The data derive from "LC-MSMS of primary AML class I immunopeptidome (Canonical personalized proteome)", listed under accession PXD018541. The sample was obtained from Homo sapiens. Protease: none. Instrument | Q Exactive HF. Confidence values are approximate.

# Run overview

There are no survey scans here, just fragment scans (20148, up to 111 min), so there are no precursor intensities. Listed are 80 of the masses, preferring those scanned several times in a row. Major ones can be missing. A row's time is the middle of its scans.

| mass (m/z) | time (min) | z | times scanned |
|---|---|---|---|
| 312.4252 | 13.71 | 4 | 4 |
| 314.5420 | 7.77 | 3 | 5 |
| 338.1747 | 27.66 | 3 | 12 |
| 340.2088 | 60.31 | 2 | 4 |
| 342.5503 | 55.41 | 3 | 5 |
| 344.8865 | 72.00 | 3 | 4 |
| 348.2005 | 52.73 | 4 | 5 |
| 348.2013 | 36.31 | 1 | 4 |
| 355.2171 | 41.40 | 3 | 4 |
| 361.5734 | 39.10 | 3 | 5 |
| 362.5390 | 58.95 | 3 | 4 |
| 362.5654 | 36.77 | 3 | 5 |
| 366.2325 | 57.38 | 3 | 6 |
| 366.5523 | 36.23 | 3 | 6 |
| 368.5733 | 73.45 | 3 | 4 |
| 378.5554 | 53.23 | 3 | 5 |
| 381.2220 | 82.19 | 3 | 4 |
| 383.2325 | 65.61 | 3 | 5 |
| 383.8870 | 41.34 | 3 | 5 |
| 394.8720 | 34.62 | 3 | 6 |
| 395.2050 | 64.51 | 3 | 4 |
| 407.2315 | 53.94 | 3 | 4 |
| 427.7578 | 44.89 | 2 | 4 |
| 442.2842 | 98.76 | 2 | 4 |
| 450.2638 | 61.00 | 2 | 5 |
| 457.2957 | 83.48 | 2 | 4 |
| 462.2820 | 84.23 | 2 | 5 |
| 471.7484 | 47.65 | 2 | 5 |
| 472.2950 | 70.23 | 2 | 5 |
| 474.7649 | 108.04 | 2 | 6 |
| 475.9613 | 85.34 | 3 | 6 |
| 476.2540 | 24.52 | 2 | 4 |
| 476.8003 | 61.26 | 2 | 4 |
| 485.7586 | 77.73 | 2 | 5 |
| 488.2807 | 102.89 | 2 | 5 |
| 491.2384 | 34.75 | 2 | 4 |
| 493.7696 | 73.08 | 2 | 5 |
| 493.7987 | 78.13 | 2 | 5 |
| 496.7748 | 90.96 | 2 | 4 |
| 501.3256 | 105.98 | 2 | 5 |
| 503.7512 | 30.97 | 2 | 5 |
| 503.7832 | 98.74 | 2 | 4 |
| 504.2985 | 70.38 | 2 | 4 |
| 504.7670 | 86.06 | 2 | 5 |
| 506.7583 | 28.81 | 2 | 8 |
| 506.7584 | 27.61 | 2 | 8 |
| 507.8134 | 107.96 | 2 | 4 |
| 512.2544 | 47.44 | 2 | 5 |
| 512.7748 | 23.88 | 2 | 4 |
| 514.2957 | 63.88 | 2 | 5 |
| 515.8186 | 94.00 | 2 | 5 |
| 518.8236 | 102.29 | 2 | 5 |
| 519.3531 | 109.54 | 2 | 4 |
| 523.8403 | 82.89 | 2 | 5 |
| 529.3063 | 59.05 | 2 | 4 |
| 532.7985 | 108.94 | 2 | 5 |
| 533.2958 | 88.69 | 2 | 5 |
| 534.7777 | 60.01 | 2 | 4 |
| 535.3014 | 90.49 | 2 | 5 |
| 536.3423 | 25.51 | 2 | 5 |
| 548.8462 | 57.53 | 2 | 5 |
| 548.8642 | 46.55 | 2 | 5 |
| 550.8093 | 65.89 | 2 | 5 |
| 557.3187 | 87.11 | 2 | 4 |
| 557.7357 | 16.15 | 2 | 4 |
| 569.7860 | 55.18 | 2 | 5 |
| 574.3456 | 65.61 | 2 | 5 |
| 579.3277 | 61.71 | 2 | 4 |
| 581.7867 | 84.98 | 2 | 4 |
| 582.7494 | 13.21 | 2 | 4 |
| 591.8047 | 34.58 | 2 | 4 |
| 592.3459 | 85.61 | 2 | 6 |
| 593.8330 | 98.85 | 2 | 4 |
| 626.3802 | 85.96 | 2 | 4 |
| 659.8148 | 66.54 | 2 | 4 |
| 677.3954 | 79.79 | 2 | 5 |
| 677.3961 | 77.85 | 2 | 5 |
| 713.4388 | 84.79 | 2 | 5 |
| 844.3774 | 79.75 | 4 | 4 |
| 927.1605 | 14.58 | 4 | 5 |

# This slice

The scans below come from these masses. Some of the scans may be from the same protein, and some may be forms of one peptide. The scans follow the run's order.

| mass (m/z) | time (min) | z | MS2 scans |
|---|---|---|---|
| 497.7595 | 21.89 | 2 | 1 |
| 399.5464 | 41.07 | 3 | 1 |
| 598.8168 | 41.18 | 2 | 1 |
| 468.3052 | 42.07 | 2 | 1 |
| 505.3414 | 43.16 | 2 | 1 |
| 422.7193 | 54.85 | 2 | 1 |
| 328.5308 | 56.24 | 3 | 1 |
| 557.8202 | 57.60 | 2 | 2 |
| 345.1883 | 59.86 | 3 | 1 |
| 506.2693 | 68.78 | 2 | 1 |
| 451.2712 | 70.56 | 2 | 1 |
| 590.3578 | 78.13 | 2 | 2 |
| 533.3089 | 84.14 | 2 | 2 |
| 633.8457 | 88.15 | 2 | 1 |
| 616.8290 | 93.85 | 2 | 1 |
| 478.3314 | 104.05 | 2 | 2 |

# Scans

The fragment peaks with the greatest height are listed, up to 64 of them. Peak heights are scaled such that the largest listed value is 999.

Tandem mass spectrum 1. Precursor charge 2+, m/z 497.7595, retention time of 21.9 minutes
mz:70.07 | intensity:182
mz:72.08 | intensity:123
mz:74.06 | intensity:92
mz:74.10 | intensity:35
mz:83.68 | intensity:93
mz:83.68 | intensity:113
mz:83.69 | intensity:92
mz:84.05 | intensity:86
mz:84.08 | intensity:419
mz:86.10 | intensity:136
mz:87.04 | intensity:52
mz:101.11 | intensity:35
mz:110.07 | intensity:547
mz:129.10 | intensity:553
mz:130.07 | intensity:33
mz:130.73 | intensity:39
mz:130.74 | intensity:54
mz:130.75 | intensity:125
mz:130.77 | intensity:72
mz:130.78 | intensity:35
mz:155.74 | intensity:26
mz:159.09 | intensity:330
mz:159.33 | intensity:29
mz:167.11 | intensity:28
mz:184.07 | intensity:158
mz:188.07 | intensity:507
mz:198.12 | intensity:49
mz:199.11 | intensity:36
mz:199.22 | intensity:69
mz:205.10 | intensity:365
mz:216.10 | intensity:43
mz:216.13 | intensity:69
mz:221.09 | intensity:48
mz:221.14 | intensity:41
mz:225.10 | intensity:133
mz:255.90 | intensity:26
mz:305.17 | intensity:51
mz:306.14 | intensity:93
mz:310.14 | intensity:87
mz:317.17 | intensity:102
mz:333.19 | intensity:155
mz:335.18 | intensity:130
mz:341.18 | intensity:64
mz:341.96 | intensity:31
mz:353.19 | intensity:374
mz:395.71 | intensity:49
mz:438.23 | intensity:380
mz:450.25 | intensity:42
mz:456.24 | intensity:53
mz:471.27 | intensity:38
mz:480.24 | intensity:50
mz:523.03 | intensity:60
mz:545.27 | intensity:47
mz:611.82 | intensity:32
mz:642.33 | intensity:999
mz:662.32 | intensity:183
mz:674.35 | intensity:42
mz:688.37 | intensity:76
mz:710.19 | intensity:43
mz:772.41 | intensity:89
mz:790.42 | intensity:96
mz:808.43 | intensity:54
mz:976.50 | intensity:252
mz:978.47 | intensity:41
What each peak is: imm(P) 70.07, imm(K-NH3) 84.08, a1 101.11, imm(H) 110.07, imm(W) 159.09, b2-H2O 198.12, b2-NH3 199.11, y1 205.10, b2 216.13, int SH 225.10, int PPD 310.14, y2 333.19, b3-H2O 335.18, int PDK 341.18, b3 353.19, b7++ 395.71, int PPDK 438.23, b4 450.25, y4 545.27, y5 642.33, b6 662.32, b7-H2O 772.41, b7 790.42
Best match: KSHPPDKW (99%)

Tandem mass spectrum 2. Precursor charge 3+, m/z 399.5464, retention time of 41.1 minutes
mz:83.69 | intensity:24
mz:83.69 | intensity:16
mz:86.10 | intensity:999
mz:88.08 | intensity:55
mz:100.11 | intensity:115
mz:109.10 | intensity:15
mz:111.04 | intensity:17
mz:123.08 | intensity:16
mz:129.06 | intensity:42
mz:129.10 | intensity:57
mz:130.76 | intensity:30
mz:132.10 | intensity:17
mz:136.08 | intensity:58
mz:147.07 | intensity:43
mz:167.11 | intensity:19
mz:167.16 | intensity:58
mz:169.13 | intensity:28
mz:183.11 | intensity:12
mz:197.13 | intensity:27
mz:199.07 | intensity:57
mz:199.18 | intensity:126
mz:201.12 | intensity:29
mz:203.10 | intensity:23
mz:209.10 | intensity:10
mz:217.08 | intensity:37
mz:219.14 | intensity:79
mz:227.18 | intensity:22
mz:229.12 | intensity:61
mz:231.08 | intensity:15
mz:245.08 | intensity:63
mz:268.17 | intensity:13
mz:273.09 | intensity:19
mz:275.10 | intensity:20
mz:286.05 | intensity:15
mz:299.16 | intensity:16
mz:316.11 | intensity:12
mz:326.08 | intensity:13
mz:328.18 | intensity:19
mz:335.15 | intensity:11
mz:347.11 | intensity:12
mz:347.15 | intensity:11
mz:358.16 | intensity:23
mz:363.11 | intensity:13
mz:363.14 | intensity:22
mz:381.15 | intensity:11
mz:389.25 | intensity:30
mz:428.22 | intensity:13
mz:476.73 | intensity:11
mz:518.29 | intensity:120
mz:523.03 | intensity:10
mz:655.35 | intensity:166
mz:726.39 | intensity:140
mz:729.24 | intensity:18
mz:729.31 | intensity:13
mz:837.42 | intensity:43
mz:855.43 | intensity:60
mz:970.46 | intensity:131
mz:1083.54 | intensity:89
What each peak is: imm(L/I) 86.10, y1 132.10, a2 199.18, int LD-CO 201.12, int AH 209.10, int DE-CO 217.08, b2 227.18, int LD 229.12, int DE 245.08, int DEA 316.11, y5++ 328.18, int LDE 358.16, y3 389.25, y7++ 428.22, y8-H2O++ 476.73, y4 518.29, y5 655.35, y6 726.39, y7-H2O 837.42, y7 855.43, y8 970.46, y9 1083.54
Best match: ILDEAHERTL (85%); else ILDEAHERTI (10%)
The I/L forms fit the peaks equally well.

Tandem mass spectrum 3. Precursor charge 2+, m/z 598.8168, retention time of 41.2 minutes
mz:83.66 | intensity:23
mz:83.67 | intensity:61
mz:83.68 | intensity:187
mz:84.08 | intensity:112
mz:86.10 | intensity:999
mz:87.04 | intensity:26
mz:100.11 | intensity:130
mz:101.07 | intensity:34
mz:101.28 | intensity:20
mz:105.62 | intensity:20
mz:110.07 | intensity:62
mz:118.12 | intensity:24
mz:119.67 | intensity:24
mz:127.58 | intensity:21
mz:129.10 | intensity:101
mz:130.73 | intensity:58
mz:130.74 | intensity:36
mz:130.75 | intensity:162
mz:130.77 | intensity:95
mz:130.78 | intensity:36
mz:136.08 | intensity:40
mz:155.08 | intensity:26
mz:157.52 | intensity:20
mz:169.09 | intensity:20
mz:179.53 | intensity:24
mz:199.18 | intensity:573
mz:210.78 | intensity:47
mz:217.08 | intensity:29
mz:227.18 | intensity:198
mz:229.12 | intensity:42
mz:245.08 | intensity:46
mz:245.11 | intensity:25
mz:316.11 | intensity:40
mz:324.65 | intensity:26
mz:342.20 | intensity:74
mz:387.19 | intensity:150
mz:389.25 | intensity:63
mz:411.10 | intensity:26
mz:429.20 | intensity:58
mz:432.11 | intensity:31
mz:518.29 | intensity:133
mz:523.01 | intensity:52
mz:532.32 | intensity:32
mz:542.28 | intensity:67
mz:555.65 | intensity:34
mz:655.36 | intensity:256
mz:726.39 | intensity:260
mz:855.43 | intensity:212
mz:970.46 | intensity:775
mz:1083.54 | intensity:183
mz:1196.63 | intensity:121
The same neutral mass as scan 2, at another charge and at about the same time. Shared peaks include scan 2's b2, y3, y4, y5, y6, y7, y8 and y9.
What each peak is: imm(L/I) 86.10, imm(H) 110.07, a2 199.18, int DE-CO 217.08, b2 227.18, int LD 229.12, int DE 245.08, int DEA 316.11, b3 342.20, y3 389.25, int LDEA 429.20, y4 518.29, y5 655.36, y6 726.39, y7 855.43, y8 970.46, y9 1083.54, p 1196.63
Best match: ILDEAHERTL (85%); else ILDEAHERTI (10%)
The I/L forms fit the peaks equally well.

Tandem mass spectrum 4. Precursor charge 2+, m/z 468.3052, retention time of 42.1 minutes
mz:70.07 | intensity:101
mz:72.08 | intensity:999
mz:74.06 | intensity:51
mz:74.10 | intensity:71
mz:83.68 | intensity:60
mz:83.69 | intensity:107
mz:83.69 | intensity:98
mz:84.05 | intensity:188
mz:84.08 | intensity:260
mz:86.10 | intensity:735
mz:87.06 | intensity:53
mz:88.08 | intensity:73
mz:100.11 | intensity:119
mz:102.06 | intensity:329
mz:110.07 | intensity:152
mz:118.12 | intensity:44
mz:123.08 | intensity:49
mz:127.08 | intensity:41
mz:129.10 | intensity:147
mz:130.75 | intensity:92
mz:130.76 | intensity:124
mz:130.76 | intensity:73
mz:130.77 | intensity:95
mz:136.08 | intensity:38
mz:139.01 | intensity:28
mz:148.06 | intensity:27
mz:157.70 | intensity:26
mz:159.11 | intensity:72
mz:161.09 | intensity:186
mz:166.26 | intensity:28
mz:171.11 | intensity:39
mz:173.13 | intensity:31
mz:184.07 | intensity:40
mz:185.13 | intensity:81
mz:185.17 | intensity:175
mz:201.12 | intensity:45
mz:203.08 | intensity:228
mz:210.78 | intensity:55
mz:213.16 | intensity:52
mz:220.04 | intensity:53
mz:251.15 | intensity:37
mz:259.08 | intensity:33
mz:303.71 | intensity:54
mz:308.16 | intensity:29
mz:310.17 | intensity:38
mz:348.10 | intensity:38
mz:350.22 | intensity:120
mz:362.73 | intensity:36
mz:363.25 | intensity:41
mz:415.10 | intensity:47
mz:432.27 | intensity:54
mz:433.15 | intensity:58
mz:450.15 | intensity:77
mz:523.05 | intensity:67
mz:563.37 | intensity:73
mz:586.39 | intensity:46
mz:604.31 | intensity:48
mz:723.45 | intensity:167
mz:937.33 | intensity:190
What each peak is: imm(V) 72.08, imm(K-NH3) 84.08, imm(L/I) 86.10, imm(H) 110.07, y2 161.09, int IA 185.13, a2 185.17, b2 213.16, int LH 251.15, b3 350.22, y6 586.39, y7 723.45
Best match: VLHAKIIAA (75%)

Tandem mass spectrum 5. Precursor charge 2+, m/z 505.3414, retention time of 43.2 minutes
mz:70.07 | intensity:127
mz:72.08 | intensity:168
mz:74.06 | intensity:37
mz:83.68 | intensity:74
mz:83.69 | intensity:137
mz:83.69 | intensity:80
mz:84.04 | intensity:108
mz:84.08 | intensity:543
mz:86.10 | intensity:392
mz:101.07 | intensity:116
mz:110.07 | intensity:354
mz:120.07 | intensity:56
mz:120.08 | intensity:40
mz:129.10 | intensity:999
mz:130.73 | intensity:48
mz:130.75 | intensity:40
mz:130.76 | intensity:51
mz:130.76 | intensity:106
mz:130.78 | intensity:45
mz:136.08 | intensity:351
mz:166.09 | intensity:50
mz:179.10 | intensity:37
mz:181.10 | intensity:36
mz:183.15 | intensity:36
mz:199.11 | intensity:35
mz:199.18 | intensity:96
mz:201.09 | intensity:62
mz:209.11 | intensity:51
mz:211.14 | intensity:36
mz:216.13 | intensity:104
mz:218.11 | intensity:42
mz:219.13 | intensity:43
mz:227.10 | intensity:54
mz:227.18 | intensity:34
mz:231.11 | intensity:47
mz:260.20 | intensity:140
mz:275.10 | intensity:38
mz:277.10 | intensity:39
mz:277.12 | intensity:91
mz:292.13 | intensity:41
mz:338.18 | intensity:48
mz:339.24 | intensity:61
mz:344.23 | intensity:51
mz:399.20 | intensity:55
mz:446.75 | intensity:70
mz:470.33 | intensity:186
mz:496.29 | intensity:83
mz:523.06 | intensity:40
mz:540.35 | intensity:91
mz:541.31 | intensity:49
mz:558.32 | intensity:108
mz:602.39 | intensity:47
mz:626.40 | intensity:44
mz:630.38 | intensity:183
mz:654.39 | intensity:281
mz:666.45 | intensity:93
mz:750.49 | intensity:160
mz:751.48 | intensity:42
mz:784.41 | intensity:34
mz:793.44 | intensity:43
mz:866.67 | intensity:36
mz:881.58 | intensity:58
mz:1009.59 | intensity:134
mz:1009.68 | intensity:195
What each peak is: imm(P) 70.07, imm(V) 72.08, imm(K-NH3) 84.08, imm(L/I) 86.10, b2-NH3 199.11, b2 216.13, y2 260.20, int PLK 339.24, b3 344.23, y4 470.33, b5 540.35, y6 666.45, b7 750.49, y8 881.58, p 1009.68
Best match: KSKPVPLKL (99%)

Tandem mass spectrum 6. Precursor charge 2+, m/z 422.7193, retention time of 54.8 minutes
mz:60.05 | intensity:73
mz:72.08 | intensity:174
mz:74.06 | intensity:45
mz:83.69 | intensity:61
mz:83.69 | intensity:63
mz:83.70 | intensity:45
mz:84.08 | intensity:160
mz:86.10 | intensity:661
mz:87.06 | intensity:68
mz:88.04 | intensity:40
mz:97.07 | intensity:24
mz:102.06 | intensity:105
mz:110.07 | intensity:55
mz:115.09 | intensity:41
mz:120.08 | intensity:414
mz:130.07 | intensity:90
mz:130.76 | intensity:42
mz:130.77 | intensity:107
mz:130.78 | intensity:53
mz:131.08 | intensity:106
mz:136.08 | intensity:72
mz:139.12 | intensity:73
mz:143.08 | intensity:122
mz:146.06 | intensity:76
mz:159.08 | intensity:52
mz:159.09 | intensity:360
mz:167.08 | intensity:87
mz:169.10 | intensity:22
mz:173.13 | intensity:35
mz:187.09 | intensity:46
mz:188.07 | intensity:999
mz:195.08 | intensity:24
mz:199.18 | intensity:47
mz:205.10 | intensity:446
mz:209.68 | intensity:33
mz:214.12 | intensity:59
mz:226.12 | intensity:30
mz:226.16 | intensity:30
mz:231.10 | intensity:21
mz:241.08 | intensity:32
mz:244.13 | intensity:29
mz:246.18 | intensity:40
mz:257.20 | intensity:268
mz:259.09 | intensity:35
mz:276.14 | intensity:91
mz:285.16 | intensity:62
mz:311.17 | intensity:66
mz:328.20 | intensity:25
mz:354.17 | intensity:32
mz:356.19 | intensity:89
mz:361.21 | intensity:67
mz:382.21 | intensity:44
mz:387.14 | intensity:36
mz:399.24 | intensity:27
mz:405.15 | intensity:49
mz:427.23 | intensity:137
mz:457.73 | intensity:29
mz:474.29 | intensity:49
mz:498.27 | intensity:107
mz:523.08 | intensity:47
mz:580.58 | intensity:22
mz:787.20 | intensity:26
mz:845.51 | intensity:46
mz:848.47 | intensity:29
What each peak is: a2 115.09, b2 143.08, imm(W) 159.09, y1-H2O 187.09, y1 205.10, b3 214.12, y2 276.14, b4 285.16, a5 328.20, b5 356.19, a6 399.24, b6 427.23, b7 498.27
Best match: AAAAAAAAAW (99%)

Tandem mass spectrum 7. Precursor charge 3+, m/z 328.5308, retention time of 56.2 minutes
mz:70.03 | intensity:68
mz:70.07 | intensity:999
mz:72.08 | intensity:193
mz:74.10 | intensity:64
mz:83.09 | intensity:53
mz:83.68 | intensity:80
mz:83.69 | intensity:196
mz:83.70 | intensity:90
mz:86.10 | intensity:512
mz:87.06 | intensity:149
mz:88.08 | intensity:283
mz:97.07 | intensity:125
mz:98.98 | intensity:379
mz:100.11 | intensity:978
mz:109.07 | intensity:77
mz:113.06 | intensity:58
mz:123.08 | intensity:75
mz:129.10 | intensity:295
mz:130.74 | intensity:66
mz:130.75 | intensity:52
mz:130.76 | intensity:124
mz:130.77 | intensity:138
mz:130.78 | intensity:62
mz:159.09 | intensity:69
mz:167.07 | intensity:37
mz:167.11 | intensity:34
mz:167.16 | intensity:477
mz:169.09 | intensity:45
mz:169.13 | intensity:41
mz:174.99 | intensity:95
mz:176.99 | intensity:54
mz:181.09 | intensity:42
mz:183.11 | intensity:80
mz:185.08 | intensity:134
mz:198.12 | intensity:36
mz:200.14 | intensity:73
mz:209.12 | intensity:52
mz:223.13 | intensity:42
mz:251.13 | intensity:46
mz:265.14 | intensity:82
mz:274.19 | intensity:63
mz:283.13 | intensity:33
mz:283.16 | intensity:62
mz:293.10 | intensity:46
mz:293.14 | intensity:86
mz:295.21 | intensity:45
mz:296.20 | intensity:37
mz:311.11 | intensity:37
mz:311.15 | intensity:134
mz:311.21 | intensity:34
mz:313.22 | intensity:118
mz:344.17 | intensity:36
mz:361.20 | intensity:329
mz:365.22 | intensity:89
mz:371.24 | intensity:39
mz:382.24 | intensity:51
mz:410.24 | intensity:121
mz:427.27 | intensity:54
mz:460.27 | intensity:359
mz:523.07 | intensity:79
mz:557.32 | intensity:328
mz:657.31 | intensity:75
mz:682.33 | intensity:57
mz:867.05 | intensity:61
What each peak is: imm(P) 70.07, imm(V) 72.08, imm(L/I) 86.10, imm(N) 87.06, imm(W) 159.09, b2-NH3 183.11, b2 200.14, b3-H2O 295.21, b3-NH3 296.20, b3 313.22, y2-NH3 344.17, y2 361.20, b4-NH3 410.24, b4 427.27, y3 460.27, y4 557.32
Best match: KALNPVRW (99%)

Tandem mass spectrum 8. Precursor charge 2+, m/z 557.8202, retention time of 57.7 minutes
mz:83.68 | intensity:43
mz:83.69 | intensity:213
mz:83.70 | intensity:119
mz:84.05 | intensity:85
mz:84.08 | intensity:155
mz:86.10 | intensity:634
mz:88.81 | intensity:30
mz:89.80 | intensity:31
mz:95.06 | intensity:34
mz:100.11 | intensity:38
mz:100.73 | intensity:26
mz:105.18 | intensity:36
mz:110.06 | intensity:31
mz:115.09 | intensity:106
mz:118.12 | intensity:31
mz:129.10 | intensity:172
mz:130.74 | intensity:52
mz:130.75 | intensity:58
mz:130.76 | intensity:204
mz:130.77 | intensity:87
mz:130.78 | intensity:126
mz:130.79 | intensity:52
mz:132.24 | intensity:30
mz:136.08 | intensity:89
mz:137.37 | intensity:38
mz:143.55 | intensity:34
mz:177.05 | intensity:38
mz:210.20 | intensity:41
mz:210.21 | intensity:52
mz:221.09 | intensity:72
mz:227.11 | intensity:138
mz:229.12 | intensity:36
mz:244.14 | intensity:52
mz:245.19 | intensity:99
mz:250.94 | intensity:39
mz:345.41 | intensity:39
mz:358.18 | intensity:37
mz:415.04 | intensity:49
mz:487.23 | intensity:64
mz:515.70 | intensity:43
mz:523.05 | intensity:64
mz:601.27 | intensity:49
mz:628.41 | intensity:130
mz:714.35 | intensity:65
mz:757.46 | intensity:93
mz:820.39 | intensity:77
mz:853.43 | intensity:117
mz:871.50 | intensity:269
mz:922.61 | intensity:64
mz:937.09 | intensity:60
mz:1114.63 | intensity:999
What each peak is: imm(E-H2O) 84.05, imm(L/I) 86.10, b2-NH3 227.11, b2 244.14, y2 245.19, b3 358.18, b4 487.23, b5 601.27, y5 628.41, b6 714.35, y6 757.46, b7-NH3 853.43, y7 871.50, p 1114.63
Best match: SRNENLRLL (99%)

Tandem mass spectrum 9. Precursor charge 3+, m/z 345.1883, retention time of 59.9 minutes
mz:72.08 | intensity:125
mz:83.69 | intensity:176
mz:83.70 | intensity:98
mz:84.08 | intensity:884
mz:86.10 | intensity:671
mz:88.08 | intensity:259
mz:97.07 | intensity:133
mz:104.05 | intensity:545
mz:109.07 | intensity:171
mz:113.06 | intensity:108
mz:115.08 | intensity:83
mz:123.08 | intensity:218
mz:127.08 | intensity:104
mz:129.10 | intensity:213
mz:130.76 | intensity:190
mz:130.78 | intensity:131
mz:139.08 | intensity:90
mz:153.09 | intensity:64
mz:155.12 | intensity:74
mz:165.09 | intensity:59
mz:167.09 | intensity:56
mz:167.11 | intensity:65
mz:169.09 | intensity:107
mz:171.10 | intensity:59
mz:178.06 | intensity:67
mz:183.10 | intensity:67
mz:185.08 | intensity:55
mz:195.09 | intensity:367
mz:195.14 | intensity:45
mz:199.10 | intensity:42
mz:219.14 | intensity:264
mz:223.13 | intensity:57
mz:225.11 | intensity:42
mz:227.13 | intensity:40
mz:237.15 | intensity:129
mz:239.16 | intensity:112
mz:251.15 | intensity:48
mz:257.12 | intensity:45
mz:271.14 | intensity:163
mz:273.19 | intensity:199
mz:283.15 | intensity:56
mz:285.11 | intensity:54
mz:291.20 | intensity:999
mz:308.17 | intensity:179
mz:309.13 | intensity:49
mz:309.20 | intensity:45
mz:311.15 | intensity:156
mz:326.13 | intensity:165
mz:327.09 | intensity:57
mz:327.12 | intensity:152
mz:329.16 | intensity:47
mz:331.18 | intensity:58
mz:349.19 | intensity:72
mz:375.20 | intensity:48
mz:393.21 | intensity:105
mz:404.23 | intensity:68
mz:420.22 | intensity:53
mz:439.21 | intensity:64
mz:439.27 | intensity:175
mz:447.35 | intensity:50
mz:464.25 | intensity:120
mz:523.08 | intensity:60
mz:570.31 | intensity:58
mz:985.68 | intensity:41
What each peak is: imm(K-NH3) 84.08, imm(L/I) 86.10, imm(M) 104.05, b3-H2O 375.20, b3 393.21, y4 439.27, b4 464.25, y5 570.31
Best match: KTYAMGHLI (90%)

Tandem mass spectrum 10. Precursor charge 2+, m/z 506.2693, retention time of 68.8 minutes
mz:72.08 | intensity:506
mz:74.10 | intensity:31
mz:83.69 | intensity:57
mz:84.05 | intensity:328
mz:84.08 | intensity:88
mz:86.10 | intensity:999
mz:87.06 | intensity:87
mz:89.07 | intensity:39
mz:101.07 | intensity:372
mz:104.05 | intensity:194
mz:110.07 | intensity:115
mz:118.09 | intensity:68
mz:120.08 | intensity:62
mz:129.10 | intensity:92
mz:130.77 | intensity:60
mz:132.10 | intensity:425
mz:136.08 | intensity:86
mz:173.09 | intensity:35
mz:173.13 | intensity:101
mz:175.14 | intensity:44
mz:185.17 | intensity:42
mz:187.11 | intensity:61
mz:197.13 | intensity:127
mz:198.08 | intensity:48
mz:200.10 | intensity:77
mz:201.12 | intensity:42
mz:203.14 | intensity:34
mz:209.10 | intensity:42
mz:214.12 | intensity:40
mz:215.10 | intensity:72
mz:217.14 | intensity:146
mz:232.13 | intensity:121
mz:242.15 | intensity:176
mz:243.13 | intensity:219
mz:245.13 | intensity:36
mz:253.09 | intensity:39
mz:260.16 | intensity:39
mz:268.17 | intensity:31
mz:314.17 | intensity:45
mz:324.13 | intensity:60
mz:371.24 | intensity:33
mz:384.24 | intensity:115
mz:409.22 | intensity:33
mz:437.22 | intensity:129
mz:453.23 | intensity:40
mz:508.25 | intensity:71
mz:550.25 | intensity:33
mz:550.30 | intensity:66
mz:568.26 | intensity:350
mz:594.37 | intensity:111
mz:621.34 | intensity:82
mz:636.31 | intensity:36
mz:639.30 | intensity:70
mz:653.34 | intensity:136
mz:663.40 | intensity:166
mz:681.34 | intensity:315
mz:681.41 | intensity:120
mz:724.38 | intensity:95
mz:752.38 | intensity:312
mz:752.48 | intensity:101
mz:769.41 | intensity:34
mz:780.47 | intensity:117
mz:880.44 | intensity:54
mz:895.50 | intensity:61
What each peak is: imm(Q-NH3) 84.05, imm(L/I) 86.10, imm(Q) 101.07, imm(M) 104.05, imm(H) 110.07, y1 132.10, int AQ 200.10, int AH 209.10, a2 217.14, y2-H2O 242.15, y2-NH3 243.13, b2 245.13, int HD 253.09, y2 260.16, y3-NH3 314.17, int AHD 324.13, int LAHD 437.22, b4 453.23, b5-H2O 550.25, b5 568.26, a6 653.34, b6 681.34, a7 724.38, b7 752.38, b8 880.44
Best match: MLAHDIAQL (99%)

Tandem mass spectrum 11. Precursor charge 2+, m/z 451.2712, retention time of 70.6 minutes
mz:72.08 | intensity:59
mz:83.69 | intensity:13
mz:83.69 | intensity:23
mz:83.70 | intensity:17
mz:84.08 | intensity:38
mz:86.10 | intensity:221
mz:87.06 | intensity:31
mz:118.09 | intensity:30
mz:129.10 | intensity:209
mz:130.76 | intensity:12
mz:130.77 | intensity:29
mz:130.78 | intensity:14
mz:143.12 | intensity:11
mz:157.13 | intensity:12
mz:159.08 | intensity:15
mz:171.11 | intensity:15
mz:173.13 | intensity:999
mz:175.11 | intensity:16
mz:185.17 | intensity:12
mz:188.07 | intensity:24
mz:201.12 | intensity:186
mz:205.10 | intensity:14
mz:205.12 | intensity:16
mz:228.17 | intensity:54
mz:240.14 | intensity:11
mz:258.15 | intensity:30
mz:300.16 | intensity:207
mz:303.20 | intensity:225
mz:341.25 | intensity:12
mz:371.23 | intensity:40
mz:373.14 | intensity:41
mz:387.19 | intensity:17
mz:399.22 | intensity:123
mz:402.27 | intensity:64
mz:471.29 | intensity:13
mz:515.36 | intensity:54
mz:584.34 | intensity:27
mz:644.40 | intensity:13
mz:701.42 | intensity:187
What each peak is: imm(V) 72.08, imm(K-NH3) 84.08, imm(L/I) 86.10, y1 118.09, int LG-CO 143.12, int LG 171.11, a2 173.13, y2 175.11, b2 201.12, int VK 228.17, b3-H2O 240.14, b3 258.15, int LGE 300.16, y3 303.20, int LVK 341.25, b4 387.19, int GELV 399.22, y4 402.27, y5 515.36, y6 644.40, y7 701.42
Best match: SLGELVKGV (99%)

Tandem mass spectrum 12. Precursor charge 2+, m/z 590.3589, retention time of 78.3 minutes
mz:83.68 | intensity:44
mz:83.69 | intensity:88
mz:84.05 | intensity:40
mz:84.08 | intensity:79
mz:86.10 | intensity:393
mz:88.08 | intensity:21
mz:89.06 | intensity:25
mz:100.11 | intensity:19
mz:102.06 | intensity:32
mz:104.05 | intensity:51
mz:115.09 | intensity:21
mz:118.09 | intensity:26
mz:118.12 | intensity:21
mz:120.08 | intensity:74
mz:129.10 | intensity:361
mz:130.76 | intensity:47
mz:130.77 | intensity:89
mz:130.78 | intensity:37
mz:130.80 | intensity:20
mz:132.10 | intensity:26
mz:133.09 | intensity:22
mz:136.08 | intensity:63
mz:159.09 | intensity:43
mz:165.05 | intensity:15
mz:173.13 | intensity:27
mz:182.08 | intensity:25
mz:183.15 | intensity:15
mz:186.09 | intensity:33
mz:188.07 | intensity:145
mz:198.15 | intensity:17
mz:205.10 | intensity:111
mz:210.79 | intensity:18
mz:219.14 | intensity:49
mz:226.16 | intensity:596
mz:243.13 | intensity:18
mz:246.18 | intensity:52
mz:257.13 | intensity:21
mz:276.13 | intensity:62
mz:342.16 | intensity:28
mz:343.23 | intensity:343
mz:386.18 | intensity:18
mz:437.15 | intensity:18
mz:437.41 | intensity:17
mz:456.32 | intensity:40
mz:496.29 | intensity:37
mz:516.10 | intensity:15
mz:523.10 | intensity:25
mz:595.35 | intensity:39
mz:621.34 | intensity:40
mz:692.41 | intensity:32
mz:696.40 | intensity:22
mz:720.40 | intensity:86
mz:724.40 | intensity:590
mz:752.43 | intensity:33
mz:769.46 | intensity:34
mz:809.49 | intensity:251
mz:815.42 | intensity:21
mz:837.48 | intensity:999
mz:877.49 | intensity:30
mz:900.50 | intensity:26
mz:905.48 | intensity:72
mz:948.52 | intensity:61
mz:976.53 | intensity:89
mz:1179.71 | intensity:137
What each peak is: imm(E-H2O) 84.05, imm(K-NH3) 84.08, imm(L/I) 86.10, imm(E) 102.06, y1 118.09, int PK 226.16, int EL 243.13, y2 246.18, y3 343.23, y4 456.32, b4 496.29, b5 595.35, a6 696.40, b6 724.40, a7 809.49, b7 837.48, p 1179.71
Best match: RLPEVELPKV (99%)

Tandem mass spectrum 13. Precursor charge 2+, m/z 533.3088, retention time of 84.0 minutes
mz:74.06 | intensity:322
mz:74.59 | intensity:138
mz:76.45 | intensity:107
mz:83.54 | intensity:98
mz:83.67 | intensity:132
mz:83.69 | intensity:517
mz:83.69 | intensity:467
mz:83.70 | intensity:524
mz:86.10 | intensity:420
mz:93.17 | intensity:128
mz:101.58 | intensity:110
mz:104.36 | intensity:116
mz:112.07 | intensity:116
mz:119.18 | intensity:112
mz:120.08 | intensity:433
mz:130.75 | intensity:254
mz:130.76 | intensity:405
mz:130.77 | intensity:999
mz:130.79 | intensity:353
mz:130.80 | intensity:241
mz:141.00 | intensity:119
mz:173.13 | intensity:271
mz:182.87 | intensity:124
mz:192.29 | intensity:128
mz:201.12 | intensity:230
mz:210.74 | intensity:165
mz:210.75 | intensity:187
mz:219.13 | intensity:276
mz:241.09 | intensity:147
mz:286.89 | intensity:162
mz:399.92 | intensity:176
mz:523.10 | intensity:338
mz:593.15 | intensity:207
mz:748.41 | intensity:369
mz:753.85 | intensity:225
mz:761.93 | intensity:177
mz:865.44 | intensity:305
What each peak is: nothing assigned
Best match: none found

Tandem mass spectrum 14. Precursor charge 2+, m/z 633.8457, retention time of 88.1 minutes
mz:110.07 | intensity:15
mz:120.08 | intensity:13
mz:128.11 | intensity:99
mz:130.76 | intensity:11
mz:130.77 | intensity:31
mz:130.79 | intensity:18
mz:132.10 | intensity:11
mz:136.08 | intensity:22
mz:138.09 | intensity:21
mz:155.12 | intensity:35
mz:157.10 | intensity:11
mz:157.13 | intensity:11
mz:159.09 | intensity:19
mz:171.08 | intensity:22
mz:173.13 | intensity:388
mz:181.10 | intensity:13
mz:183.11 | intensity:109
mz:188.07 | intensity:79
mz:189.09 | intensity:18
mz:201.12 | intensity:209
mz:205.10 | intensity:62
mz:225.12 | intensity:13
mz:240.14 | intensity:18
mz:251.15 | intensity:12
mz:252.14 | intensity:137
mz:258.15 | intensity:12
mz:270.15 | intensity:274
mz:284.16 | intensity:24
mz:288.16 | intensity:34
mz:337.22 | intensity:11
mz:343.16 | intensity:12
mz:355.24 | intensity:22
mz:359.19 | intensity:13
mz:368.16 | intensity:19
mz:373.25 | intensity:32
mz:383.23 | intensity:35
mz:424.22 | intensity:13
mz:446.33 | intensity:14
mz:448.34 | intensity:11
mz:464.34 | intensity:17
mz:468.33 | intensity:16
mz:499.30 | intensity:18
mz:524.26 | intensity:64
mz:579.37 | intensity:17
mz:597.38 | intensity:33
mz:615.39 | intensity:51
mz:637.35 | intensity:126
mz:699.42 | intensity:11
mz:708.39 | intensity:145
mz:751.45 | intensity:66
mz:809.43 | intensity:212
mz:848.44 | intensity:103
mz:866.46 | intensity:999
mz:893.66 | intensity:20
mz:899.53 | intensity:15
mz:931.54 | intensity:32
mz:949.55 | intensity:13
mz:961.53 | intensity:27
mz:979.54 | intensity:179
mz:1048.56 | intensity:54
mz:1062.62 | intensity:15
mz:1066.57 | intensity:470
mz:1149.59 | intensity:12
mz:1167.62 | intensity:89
What each peak is: imm(Y) 136.08, imm(W) 159.09, int TS-H2O 171.08, a2 173.13, b2-H2O 183.11, int TS 189.09, b2 201.12, y1 205.10, int SIG-H2O 240.14, int SIG 258.15, b3-H2O 270.15, b3 288.16, int TSIG 359.19, y2 368.16, b4-H2O 383.23, y3 524.26, y4 637.35, y5 708.39, y6 809.43, y7-H2O 848.44, y7 866.46, b9 899.53, y8-H2O 961.53, y8 979.54, y9-H2O 1048.56, y9 1066.57, y10 1167.62
Best match: VTSIGTAIRYW (99%)

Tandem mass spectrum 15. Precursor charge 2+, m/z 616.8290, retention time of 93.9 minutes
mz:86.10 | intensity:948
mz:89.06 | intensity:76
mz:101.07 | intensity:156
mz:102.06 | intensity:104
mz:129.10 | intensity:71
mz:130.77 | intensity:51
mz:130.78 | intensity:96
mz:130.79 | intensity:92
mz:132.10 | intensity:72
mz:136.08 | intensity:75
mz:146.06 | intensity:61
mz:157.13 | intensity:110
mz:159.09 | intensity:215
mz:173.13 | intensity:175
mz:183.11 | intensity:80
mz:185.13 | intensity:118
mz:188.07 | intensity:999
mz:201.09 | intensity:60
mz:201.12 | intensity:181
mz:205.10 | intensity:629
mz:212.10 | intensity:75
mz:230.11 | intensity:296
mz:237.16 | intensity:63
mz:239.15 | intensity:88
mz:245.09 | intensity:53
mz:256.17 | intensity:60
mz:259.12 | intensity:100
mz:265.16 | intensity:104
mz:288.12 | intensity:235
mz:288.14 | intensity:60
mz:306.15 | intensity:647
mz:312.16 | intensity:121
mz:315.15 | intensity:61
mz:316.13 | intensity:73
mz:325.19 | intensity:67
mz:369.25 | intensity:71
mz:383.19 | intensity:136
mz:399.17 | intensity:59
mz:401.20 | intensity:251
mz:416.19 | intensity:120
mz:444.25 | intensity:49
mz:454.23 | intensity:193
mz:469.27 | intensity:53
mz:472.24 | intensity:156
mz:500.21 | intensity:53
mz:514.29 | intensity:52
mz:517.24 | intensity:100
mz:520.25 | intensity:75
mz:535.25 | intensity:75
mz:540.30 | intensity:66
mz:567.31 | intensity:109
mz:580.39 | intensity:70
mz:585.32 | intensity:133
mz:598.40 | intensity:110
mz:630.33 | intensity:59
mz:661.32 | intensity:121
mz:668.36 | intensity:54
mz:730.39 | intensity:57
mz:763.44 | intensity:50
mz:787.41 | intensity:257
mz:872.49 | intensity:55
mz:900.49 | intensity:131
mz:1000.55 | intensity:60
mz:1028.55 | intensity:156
What each peak is: imm(L/I) 86.10, imm(Q) 101.07, imm(E) 102.06, int AL-CO 157.13, imm(W) 159.09, a2 173.13, b2-H2O 183.11, int AL 185.13, int EA 201.09, b2 201.12, y1 205.10, int TQ-H2O 212.10, int TQ 230.11, int ALA 256.17, int SEA 288.12, y2-H2O 288.14, y2 306.15, b3-H2O 312.16, int ALAL 369.25, b4-H2O 383.19, b4 401.20, y3-H2O 416.19, int LTQT 444.25, b5 514.29, y4-H2O 517.24, y4 535.25, b6-H2O 567.31, b6 585.32, y5-H2O 630.33
Best match: LSEALALTQTW (99%)

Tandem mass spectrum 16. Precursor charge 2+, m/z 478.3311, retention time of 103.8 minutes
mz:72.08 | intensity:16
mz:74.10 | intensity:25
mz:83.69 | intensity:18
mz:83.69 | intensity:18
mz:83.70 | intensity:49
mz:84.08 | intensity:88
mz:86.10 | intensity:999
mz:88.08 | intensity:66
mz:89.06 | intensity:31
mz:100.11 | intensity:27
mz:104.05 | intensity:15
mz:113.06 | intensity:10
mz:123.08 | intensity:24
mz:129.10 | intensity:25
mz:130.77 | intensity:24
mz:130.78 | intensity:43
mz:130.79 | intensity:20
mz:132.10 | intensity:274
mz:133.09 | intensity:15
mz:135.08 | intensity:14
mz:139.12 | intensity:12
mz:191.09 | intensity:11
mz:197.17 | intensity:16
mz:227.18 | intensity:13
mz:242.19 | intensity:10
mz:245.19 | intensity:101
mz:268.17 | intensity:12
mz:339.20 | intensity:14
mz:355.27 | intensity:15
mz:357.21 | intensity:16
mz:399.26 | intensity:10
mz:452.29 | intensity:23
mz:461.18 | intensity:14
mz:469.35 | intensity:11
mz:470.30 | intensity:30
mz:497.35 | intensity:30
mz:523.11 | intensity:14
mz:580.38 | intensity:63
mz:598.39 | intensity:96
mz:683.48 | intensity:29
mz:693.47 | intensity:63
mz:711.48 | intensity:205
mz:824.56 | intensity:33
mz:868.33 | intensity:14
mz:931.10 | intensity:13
What each peak is: imm(K-NH3) 84.08, imm(L/I) 86.10, y1 132.10, y2-H2O 227.18, b2 242.19, y2 245.19, b3 355.27, int LAAT 357.21, int ATLL 399.26, a5 469.35, b5 497.35, b6-H2O 580.38, b6 598.39, a7 683.48, b7-H2O 693.47, b7 711.48, b8 824.56
Best match: KLLAATLLL (98%)

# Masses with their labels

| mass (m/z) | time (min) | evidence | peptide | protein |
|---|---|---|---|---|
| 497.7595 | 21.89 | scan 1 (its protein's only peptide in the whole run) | KSHPPDKW | CBX4 (rests on one peptide) |
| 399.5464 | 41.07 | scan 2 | ILDEAHERTL | DHX15 (or a close relative) |
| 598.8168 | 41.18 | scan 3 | ILDEAHERTL | DHX15 (or a close relative) |
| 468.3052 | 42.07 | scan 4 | VLHAKIIAA (uncertain) | MARCHF6, if the peptide is right |
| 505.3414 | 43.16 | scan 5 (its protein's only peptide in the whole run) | KSKPVPLKL | NOP14 (rests on one peptide) |
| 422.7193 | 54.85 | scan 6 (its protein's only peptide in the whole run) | AAAAAAAAAW | ARX (rests on one peptide) |
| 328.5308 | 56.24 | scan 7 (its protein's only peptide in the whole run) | KALNPVRW | RSAD2 (rests on one peptide) |
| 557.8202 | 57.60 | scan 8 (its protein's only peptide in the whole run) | SRNENLRLL | OFD1 (rests on one peptide) |
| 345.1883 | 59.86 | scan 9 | KTYAMGHLI | TNFSF13B |
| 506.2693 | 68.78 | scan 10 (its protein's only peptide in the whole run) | MLAHDIAQL | EHD3 (rests on one peptide) |
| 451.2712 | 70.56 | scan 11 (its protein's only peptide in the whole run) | SLGELVKGV | PIEZO1 (rests on one peptide) |
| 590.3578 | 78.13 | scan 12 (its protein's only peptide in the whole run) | RLPEVELPKV | PRX (rests on one peptide) |
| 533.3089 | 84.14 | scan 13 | unknown | - |
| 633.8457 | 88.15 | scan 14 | VTSIGTAIRYW | MARCHF6 |
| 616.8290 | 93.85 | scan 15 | LSEALALTQTW | HLA-E |
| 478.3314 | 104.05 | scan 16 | KLLAATLLL | TNFSF13B |

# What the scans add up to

- Scans 9 and 16: 2 peptides of Tumor necrosis factor ligand superfamily member 13B (TNFSF13B, Q9Y275). These scans cover residues 46-54 and 204-212 of its 285 residues.